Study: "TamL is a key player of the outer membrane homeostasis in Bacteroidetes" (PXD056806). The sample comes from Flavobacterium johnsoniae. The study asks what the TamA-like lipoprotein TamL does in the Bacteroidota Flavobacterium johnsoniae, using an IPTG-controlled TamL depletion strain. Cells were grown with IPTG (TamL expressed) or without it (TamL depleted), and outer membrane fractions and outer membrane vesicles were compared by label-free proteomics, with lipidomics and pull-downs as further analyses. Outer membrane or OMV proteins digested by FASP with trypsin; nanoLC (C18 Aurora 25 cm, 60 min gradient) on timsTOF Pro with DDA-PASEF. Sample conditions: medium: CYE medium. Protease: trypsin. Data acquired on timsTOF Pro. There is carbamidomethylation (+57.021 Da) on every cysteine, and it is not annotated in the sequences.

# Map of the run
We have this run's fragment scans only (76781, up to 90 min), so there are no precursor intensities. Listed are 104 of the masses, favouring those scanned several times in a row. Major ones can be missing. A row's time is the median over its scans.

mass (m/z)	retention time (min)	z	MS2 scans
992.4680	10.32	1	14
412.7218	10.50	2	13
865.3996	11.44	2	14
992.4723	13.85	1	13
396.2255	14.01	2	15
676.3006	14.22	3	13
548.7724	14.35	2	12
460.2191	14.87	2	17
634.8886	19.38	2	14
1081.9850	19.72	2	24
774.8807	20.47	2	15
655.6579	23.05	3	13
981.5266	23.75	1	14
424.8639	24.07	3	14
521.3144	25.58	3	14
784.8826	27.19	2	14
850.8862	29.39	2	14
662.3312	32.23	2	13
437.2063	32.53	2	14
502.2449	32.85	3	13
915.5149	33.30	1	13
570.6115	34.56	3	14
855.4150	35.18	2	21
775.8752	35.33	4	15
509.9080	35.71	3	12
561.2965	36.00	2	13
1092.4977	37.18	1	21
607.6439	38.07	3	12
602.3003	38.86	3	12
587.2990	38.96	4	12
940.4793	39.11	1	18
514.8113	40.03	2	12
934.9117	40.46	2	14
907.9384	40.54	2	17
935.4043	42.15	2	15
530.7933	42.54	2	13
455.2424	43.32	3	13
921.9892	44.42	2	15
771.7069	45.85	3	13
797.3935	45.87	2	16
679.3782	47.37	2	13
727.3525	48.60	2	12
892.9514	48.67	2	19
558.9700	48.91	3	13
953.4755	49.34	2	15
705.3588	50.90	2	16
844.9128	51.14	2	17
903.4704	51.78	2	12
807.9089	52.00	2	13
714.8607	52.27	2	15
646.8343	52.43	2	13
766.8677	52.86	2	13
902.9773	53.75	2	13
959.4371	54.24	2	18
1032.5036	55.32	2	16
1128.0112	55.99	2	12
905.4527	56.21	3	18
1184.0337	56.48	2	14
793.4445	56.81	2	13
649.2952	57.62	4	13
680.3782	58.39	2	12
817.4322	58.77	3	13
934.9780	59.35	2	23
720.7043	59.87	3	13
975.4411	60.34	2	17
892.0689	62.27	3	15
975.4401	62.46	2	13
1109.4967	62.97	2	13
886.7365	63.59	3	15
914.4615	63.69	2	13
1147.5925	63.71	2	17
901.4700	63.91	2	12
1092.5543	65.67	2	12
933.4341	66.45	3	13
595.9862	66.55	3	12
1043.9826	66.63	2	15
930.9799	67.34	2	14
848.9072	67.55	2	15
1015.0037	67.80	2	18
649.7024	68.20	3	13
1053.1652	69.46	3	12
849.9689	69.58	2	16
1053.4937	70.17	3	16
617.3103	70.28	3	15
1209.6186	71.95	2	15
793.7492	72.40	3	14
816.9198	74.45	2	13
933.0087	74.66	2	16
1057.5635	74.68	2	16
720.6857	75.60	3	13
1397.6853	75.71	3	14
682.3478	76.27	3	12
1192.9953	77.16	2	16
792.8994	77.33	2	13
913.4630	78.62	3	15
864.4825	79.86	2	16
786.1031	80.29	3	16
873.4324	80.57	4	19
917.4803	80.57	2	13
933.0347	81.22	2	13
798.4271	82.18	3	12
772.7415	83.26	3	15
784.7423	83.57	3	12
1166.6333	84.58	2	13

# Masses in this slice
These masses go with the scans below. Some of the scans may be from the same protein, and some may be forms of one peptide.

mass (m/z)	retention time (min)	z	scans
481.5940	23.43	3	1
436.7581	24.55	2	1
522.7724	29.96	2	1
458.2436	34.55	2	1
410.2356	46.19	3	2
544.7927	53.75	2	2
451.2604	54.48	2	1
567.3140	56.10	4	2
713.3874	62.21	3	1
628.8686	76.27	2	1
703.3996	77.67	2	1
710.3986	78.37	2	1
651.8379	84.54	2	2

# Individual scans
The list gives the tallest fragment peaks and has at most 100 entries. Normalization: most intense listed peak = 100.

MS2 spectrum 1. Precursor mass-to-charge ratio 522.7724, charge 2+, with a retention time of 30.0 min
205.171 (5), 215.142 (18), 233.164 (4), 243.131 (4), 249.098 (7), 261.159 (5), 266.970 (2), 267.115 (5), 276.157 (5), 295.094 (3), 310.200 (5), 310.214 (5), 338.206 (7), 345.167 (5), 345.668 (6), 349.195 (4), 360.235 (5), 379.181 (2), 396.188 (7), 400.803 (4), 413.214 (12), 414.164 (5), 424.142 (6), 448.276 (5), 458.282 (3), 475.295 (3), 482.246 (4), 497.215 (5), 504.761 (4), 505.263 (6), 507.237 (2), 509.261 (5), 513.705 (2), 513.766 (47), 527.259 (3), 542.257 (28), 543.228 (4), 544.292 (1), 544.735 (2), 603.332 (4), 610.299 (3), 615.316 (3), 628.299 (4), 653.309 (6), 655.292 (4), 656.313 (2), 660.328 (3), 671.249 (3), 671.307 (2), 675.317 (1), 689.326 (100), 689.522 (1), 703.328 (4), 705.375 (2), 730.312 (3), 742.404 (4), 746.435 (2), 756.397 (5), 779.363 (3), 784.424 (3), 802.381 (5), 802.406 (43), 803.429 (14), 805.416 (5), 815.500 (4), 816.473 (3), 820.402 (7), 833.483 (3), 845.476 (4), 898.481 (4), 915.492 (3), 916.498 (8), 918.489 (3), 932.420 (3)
First choice: ELIFEHEK
Reliability: 99%
Protein: PAS domain S-box-containing protein (SAMN05444388_105270, A0A1M7BGP5)
Assigned peaks: y(2) (276.157) | y(3) (413.214) | y(4) (542.257) | y(5) (689.326) | y(5)²⁺ (345.167) | y(6) (802.406) | y(7) (915.492) | b(2) (243.131) | y(3)-NH3 (396.188) | y(5)-H2O (671.307) | b(3)-H2O (338.206) | a(2) (215.142) | prec-H2O²⁺ (513.766) | int IF-CO (233.164) | int IF (261.159) | int IFEH (527.259)

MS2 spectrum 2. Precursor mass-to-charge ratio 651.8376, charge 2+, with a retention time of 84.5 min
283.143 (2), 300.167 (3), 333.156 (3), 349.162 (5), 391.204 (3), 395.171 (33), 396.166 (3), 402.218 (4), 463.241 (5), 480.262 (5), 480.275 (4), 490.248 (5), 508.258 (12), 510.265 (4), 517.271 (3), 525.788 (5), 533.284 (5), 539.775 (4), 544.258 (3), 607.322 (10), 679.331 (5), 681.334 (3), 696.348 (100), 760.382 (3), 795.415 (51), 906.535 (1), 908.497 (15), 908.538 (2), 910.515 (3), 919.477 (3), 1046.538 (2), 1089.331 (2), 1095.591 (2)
First choice: [Gln->pyro-Glu]-QPWLVYNLMR
Reliability: 90%
Protein: Cytochrome bd-I ubiquinol oxidase subunit 1 apoprotein (SAMN05444388_102450, A0A1M5JAS4)
Assigned peaks: y(4) (533.284) | y(5) (696.348) | y(6) (795.415) | y(7) (908.497) | b(3) (395.171) | b(4) (508.258) | b(5) (607.322) | y(3)-NH3 (402.218) | b(4)-H2O (490.248) | a(4) (480.262) | int WL (300.167)

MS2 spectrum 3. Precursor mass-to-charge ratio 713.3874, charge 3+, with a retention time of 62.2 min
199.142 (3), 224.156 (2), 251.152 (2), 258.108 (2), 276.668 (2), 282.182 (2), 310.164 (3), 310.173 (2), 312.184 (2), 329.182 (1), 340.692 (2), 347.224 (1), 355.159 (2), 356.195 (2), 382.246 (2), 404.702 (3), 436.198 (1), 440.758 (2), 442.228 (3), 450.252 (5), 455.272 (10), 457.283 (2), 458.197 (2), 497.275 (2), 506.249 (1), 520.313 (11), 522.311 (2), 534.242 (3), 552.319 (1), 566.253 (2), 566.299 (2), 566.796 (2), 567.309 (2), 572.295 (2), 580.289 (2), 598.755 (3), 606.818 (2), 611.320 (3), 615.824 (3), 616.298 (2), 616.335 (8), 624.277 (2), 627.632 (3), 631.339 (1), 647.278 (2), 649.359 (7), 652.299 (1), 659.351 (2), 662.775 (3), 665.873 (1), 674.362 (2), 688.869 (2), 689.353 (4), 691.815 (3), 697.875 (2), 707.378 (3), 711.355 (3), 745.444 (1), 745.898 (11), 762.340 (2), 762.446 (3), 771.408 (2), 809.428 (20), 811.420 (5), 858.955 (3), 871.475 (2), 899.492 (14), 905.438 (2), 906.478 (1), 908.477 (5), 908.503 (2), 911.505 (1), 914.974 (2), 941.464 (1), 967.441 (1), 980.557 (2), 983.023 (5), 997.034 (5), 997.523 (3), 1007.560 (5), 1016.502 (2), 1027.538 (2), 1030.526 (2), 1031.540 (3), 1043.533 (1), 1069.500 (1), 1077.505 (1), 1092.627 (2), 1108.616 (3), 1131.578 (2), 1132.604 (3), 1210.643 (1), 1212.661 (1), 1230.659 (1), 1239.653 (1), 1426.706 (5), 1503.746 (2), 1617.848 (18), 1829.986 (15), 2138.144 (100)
First choice: RQAVPQEVVTMHIEPLYK
Reliability: 99%
Protein: PAS domain S-box-containing protein (SAMN05444388_105270, A0A1M7BGP5)
Assigned peaks: y(2) (310.173) | y(4) (520.313) | y(5) (649.359) | y(6) (762.446) | y(7) (899.492) | y(7)²⁺ (450.252) | y(8) (1030.526) | y(9) (1131.578) | y(9)²⁺ (566.299) | y(10) (1230.659) | y(10)²⁺ (615.824) | b(4) (455.272) | b(5) (552.319) | b(5)²⁺ (276.668) | b(6)²⁺ (340.692) | b(7) (809.428) | b(8) (908.503) | b(9) (1007.560) | b(10) (1108.616) | b(11) (1239.653) | b(12)²⁺ (688.869) | b(16)²⁺ (914.974) | y(5)-H2O (631.339) | y(10)-H2O (1212.661) | y(10)-H2O²⁺ (606.818) | y(17)-NH3²⁺ (983.023) | b(11)-H2O²⁺ (611.320) | b(16)-NH3²⁺ (906.478) | prec-H2O³⁺ (707.378) | prec (2138.144) | int PQE (355.159) | y(9)²⁺ M+1 (566.796)

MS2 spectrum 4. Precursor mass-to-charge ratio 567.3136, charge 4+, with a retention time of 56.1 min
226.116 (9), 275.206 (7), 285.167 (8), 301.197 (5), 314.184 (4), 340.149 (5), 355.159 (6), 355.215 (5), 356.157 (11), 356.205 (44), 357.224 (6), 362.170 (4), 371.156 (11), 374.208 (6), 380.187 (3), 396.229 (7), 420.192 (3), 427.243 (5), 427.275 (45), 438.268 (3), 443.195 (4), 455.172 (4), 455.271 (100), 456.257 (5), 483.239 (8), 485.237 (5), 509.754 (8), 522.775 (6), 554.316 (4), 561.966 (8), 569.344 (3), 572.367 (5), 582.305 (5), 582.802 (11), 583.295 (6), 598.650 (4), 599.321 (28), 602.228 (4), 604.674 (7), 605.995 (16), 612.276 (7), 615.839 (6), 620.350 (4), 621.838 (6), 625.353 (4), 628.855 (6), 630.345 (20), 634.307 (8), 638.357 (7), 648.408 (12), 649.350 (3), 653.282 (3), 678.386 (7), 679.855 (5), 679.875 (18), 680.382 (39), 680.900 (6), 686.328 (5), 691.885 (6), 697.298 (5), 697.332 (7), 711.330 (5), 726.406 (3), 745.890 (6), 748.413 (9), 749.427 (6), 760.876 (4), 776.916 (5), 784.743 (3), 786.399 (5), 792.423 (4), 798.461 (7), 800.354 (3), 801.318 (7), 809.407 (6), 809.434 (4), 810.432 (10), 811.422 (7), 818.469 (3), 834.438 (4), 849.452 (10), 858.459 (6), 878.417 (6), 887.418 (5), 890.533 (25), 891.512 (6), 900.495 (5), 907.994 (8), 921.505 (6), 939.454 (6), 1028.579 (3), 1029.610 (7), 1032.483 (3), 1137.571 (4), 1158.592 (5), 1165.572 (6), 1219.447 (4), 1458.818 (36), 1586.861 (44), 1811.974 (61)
Compared with scan 3, the neutral mass is about 128.08 Da heavier. The peaks in common include scan 3's b(4) and b(7). Shifted by that mass, divided by the ion's charge: scan 3's y(2) to 438.268 (y(3) here), y(4) to 648.408 (y(5) here), y(6) to 890.533 (y(7) here), y(9)²⁺ to 630.345 (y(10)²⁺ here), y(10)²⁺ to 679.875 (y(11)²⁺ here).
First choice: RQAVPQEVVTMHIEPLYKK
Reliability: 99%
Protein: PAS domain S-box-containing protein (SAMN05444388_105270, A0A1M7BGP5)
Assigned peaks: y(2) (275.206) | y(3) (438.268) | y(5) (648.408) | y(7) (890.533) | y(10)²⁺ (630.345) | y(11)²⁺ (679.875) | y(13) (1586.861) | y(15) (1811.974) | b(2) (285.167) | b(3) (356.205) | b(4) (455.271) | b(6) (680.382) | b(7) (809.434) | b(15)²⁺ (858.459) | y(10)-NH3²⁺ (621.838) | b(12)-H2O²⁺ (679.855) | b(15)-H2O²⁺ (849.452) | a(4) (427.275) | int PQ (226.116) | int PQE (355.159) | int PLY (374.208) | int TMHI (483.239)

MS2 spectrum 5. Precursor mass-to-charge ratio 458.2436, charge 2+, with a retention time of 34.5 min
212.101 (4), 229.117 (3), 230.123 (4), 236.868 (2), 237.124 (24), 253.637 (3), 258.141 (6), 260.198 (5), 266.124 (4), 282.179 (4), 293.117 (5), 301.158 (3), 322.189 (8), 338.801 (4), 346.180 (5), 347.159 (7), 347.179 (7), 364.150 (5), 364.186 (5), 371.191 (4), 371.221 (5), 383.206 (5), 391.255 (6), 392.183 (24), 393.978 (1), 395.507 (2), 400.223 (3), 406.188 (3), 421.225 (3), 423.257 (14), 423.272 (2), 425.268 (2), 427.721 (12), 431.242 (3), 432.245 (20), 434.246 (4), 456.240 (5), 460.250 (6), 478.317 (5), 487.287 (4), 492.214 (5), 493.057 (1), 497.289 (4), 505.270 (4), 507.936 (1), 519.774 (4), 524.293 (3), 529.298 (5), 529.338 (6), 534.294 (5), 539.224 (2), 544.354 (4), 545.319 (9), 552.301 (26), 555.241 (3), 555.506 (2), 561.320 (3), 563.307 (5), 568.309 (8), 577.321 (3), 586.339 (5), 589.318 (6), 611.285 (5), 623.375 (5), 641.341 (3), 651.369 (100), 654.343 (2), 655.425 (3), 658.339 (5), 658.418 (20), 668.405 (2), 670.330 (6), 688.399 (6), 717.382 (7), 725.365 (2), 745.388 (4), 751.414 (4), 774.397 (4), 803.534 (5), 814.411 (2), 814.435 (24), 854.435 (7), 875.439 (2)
First choice: TYVEYIK
Reliability: 99%
Protein: PAS domain S-box-containing protein (SAMN05444388_105270, A0A1M7BGP5)
Assigned peaks: y(2) (260.198) | y(3) (423.257) | y(4) (552.301) | y(5) (651.369) | y(6) (814.435) | b(3) (364.186) | y(4)-H2O (534.294) | b(3)-H2O (346.180) | a(2) (237.124) | int YVE (392.183) | int YVEY (555.241)

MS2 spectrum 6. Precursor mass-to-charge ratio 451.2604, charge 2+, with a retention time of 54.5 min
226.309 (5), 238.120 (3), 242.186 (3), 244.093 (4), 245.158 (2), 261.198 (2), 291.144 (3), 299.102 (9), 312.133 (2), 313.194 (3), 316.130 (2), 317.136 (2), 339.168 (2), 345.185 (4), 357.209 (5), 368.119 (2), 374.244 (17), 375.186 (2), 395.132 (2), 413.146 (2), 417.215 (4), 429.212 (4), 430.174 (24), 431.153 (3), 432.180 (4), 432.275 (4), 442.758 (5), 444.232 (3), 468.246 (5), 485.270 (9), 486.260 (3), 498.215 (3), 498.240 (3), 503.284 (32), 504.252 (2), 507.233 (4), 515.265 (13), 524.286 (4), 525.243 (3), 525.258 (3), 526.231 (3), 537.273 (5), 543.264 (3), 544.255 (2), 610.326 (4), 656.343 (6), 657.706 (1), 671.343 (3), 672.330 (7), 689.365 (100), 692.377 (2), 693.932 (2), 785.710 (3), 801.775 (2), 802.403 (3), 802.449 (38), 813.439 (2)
First choice: VLWENLK
Reliability: 99%
Protein: PAS domain S-box-containing protein (SAMN05444388_105270, A0A1M7BGP5)
Assigned peaks: y(3) (374.244) | y(4) (503.284) | y(5) (689.365) | y(5)²⁺ (345.185) | y(6) (802.449) | y(2)-H2O (242.186) | y(4)-H2O (485.270) | y(4)-NH3 (486.260) | y(5)-NH3 (672.330) | int EN (244.093) | int WE (316.130) | int LWE (429.212) | int WEN (430.174)

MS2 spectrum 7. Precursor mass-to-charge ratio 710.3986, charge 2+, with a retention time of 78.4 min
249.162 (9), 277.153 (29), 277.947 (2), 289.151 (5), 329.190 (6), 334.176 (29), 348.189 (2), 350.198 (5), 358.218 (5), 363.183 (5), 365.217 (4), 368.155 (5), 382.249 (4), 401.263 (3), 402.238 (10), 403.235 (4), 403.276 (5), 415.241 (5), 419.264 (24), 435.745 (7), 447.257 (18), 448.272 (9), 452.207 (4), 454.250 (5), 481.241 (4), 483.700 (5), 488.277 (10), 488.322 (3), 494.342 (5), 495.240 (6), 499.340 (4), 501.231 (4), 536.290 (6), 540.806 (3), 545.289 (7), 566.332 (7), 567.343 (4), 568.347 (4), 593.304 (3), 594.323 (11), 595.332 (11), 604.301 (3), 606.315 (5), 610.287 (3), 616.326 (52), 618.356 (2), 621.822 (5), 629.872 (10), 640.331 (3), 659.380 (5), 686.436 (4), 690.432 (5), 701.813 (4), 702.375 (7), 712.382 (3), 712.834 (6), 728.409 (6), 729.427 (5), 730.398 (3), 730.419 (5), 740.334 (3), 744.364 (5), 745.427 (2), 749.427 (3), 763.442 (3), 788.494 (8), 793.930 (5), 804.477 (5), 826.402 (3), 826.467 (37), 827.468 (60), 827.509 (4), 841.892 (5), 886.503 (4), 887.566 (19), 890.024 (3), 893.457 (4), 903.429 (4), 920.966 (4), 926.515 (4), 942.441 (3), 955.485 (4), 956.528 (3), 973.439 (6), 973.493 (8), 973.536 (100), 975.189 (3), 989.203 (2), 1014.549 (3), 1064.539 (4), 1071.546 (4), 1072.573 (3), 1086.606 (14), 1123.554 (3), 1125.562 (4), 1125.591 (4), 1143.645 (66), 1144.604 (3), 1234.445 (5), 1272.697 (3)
First choice: YLGIFPLPGVSEK
Reliability: 99%
Protein: Dialkylresorcinol condensing enzyme DarA (SAMN05444388_101846, A0A1M5HG28)
Assigned peaks: y(3) (363.183) | y(6) (616.326) | y(7) (729.427) | y(7)²⁺ (365.217) | y(8) (826.467) | y(9) (973.536) | y(10) (1086.606) | y(11) (1143.645) | b(2) (277.153) | b(3) (334.176) | b(4) (447.257) | b(5) (594.323) | b(7) (804.477) | y(7)-NH3 (712.382) | y(9)-NH3 (956.528) | a(2) (249.162) | a(4) (419.264) | a(5) (566.332)

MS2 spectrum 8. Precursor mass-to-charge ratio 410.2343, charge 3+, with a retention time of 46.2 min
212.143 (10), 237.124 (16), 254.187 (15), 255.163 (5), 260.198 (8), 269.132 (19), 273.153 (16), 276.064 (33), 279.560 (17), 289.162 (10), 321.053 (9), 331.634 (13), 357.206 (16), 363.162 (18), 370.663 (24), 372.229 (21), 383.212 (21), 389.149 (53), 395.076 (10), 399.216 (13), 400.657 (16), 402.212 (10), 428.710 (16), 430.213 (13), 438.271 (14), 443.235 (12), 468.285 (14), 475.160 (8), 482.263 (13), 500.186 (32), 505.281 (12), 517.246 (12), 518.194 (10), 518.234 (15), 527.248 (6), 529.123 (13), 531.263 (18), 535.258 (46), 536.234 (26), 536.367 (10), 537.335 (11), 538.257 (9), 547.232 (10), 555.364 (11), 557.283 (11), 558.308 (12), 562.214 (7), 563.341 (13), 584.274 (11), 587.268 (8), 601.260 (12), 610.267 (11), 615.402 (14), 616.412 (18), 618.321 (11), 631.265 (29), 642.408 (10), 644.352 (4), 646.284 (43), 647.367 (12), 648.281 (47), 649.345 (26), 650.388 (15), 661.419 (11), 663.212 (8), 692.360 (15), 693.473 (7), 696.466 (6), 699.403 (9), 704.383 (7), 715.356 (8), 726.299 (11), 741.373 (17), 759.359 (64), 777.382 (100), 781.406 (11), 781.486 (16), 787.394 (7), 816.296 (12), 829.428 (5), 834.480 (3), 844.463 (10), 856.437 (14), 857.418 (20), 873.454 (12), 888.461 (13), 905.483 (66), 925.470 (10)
First choice: no peptide assigned

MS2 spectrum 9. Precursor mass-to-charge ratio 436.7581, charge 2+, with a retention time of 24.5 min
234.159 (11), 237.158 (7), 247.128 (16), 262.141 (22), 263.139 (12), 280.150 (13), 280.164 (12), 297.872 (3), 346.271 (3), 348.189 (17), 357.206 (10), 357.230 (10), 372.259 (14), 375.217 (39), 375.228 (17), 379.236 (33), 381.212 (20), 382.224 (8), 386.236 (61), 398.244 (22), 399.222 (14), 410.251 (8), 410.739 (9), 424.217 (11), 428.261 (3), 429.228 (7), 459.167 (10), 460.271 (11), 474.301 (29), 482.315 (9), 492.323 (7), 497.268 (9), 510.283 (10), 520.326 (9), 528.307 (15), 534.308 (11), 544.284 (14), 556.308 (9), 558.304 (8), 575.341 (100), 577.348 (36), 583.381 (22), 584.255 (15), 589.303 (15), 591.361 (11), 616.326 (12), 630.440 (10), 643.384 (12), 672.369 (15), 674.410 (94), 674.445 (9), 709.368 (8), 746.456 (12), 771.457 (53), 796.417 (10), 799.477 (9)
First choice: TPVTVIDK
Reliability: 99%
Protein: PAS domain S-box-containing protein (SAMN05444388_105270, A0A1M7BGP5)
Assigned peaks: y(2) (262.141) | y(3) (375.228) | y(4) (474.301) | y(5) (575.341) | y(6) (674.410) | y(7) (771.457) | y(7)²⁺ (386.236) | b(4) (399.222) | y(5)-NH3 (558.304) | b(3)-H2O (280.164) | b(4)-H2O (381.212)

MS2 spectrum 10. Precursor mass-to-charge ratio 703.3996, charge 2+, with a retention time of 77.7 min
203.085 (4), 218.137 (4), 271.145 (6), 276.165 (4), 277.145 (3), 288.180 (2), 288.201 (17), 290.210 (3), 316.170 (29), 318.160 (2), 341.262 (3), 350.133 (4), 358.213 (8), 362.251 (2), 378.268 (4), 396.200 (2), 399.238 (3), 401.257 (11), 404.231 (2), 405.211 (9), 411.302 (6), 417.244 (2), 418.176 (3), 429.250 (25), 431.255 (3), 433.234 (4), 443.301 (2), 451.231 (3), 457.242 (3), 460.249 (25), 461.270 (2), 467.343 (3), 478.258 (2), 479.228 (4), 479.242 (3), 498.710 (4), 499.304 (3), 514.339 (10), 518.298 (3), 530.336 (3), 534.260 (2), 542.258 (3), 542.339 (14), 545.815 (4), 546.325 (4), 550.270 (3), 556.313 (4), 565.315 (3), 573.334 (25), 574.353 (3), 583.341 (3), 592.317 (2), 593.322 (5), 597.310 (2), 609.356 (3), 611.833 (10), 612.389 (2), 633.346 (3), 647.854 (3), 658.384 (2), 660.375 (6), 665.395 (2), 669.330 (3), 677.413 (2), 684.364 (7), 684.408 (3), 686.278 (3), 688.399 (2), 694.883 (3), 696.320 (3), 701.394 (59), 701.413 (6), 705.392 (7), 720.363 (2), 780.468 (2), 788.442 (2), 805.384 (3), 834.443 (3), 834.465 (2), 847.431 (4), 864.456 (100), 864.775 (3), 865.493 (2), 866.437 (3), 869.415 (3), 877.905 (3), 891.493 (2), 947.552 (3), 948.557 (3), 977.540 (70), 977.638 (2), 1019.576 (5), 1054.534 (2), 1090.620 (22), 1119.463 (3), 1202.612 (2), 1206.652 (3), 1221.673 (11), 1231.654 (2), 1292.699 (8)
First choice: IAMLLYQIGDIR
Reliability: 99%
Protein: Phenylalanine--tRNA ligase alpha subunit (pheS, A5FLW1)
Assigned peaks: y(2) (288.201) | y(4) (460.249) | y(5) (573.334) | y(6) (701.394) | y(7) (864.456) | y(8) (977.540) | y(9) (1090.620) | y(9)²⁺ (545.815) | y(10) (1221.673) | y(11) (1292.699) | b(3) (316.170) | b(4) (429.250) | b(5) (542.339) | b(6) (705.392) | b(11) (1231.654) | y(5)-NH3 (556.313) | y(6)-NH3 (684.364) | y(7)-NH3 (847.431) | a(3) (288.180) | a(4) (401.257) | a(5) (514.339) | prec-NH3²⁺ (694.883) | int AM (203.085) | int MLL (358.213) | int LYQ (405.211) | int LLYQ (518.298)

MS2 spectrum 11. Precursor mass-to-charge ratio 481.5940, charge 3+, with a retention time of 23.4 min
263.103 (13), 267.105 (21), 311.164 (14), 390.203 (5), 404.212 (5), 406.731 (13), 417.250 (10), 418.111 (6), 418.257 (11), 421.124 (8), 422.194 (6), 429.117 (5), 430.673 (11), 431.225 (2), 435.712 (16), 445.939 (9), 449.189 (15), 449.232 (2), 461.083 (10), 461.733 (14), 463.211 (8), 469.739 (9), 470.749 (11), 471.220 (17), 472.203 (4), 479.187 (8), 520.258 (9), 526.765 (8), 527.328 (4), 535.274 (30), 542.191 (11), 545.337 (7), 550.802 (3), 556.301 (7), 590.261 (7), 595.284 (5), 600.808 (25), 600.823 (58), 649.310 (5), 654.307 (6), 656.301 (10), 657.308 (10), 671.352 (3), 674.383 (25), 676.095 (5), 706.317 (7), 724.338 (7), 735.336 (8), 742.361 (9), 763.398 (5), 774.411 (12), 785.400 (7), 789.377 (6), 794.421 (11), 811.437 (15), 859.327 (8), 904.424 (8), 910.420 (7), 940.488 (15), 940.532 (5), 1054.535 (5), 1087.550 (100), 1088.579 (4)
Compared with scan 1, this peptide measures about 398.23 Da heavier. Shifted by that mass: that scan's y(2) to 674.383 (y(6) here), y(3) to 811.437 (y(7) here), y(4) to 940.488 (y(8) here), y(5) to 1087.550 (y(9) here).
First choice: ELIFEHEKAQAK
Reliability: 99%
Protein: PAS domain S-box-containing protein (SAMN05444388_105270, A0A1M7BGP5)
Assigned peaks: y(4) (417.250) | y(5) (545.337) | y(6) (674.383) | y(7) (811.437) | y(8) (940.488) | y(8)²⁺ (470.749) | y(9) (1087.550) | y(10)²⁺ (600.823) | y(7)-NH3 (794.421) | y(8)-H2O²⁺ (461.733) | y(9)-H2O²⁺ (535.274) | int IFE (390.203)

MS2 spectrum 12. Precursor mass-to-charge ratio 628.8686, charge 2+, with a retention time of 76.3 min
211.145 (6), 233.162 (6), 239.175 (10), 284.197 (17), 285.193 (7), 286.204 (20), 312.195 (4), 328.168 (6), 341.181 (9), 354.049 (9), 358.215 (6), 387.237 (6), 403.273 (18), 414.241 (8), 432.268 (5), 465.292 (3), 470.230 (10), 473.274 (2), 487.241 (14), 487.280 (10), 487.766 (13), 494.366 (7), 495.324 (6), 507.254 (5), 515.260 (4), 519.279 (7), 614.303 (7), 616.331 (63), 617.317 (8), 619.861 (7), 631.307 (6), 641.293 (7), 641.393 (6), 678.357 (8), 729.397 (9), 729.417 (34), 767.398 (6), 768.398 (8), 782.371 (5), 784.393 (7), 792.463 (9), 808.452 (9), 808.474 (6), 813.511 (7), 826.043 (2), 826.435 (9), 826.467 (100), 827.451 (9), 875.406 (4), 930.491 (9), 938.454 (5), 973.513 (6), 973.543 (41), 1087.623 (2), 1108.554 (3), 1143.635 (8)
Relative to scan 7, this peptide measures about 163.06 Da lighter. Recurring here: that scan's y(6), y(7), y(8), y(9) and y(11). Shifted by that mass: that scan's b(4) to 284.197 (b(3) here).
First choice: LGIFPLPGVSEK
Reliability: 99%
Protein: Dialkylresorcinol condensing enzyme DarA (SAMN05444388_101846, A0A1M5HG28)
Assigned peaks: y(5) (519.279) | y(6) (616.331) | y(7) (729.417) | y(8) (826.467) | y(9) (973.543) | y(9)²⁺ (487.280) | y(11) (1143.635) | b(3) (284.197) | b(6) (641.393) | y(8)-H2O (808.452) | prec-H2O²⁺ (619.861) | int PL (211.145) | int PGVS (341.181) | int IFP (358.215)

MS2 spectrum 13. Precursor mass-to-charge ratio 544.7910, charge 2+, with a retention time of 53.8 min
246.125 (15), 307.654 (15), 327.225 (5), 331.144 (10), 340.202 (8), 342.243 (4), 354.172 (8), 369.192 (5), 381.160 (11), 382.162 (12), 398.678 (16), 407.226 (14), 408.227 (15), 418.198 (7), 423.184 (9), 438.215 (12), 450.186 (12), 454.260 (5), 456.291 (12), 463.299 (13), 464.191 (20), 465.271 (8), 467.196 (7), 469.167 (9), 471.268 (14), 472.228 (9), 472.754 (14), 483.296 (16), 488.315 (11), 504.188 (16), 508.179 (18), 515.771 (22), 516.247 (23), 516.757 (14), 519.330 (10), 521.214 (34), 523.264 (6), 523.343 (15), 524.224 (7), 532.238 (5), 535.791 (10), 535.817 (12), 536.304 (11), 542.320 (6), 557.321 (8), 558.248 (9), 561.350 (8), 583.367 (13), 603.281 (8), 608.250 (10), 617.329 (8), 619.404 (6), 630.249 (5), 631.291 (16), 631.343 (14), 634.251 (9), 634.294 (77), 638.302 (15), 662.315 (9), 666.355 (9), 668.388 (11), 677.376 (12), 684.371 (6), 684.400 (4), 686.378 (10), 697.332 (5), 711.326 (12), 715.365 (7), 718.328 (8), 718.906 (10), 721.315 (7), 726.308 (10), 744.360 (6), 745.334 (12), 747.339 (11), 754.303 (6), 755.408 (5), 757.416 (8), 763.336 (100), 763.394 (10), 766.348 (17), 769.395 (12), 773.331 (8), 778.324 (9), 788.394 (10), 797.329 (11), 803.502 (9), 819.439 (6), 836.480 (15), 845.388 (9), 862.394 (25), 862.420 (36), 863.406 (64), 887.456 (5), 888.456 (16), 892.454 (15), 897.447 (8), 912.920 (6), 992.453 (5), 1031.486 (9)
First choice: LLVELGCER
Reliability: 99%
Protein: ribonucleoside-diphosphate reductase (SAMN05444388_11142, A0A1M7EVJ5)
Assigned peaks: y(3) (464.191) | y(4) (521.214) | y(5) (634.294) | y(6) (763.336) | y(7) (862.420) | y(4)-NH3 (504.188) | y(6)-H2O (745.334) | y(7)-NH3 (845.388) | prec-H2O²⁺ (535.791) | int LGC (331.144)

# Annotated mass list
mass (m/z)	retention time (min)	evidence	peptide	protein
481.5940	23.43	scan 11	ELIFEHEKAQAK	PAS domain S-box-containing protein (A0A1M7BGP5)
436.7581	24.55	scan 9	TPVTVIDK	PAS domain S-box-containing protein (A0A1M7BGP5)
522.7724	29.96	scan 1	ELIFEHEK	PAS domain S-box-containing protein (A0A1M7BGP5)
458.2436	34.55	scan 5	TYVEYIK	PAS domain S-box-containing protein (A0A1M7BGP5)
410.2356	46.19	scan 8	unknown	-
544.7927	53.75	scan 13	LLVELGCER	ribonucleoside-diphosphate reductase (A0A1M7EVJ5)
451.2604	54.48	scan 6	VLWENLK	PAS domain S-box-containing protein (A0A1M7BGP5)
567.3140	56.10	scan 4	RQAVPQEVVTMHIEPLYKK	PAS domain S-box-containing protein (A0A1M7BGP5)
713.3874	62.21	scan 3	RQAVPQEVVTMHIEPLYK	PAS domain S-box-containing protein (A0A1M7BGP5)
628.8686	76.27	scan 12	LGIFPLPGVSEK	Dialkylresorcinol condensing enzyme DarA (A0A1M5HG28)
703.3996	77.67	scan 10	IAMLLYQIGDIR	pheS
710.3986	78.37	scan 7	YLGIFPLPGVSEK	Dialkylresorcinol condensing enzyme DarA (A0A1M5HG28)
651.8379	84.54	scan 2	[Gln->pyro-Glu]-QPWLVYNLMR	Cytochrome bd-I ubiquinol oxidase subunit 1 apoprotein (A0A1M5JAS4)

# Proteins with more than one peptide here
- Scans 1, 3, 4, 5, 6, 9 and 11: 7 peptides of PAS domain S-box-containing protein (SAMN05444388_105270, A0A1M7BGP5). These scans cover residues 9-16, 74-80, 122-140 and 167-185 of its 208 residues.
- Scans 7 and 12: 2 peptides of Dialkylresorcinol condensing enzyme DarA (SAMN05444388_101846, A0A1M5HG28). These scans cover residues 176-188 of its 300 residues.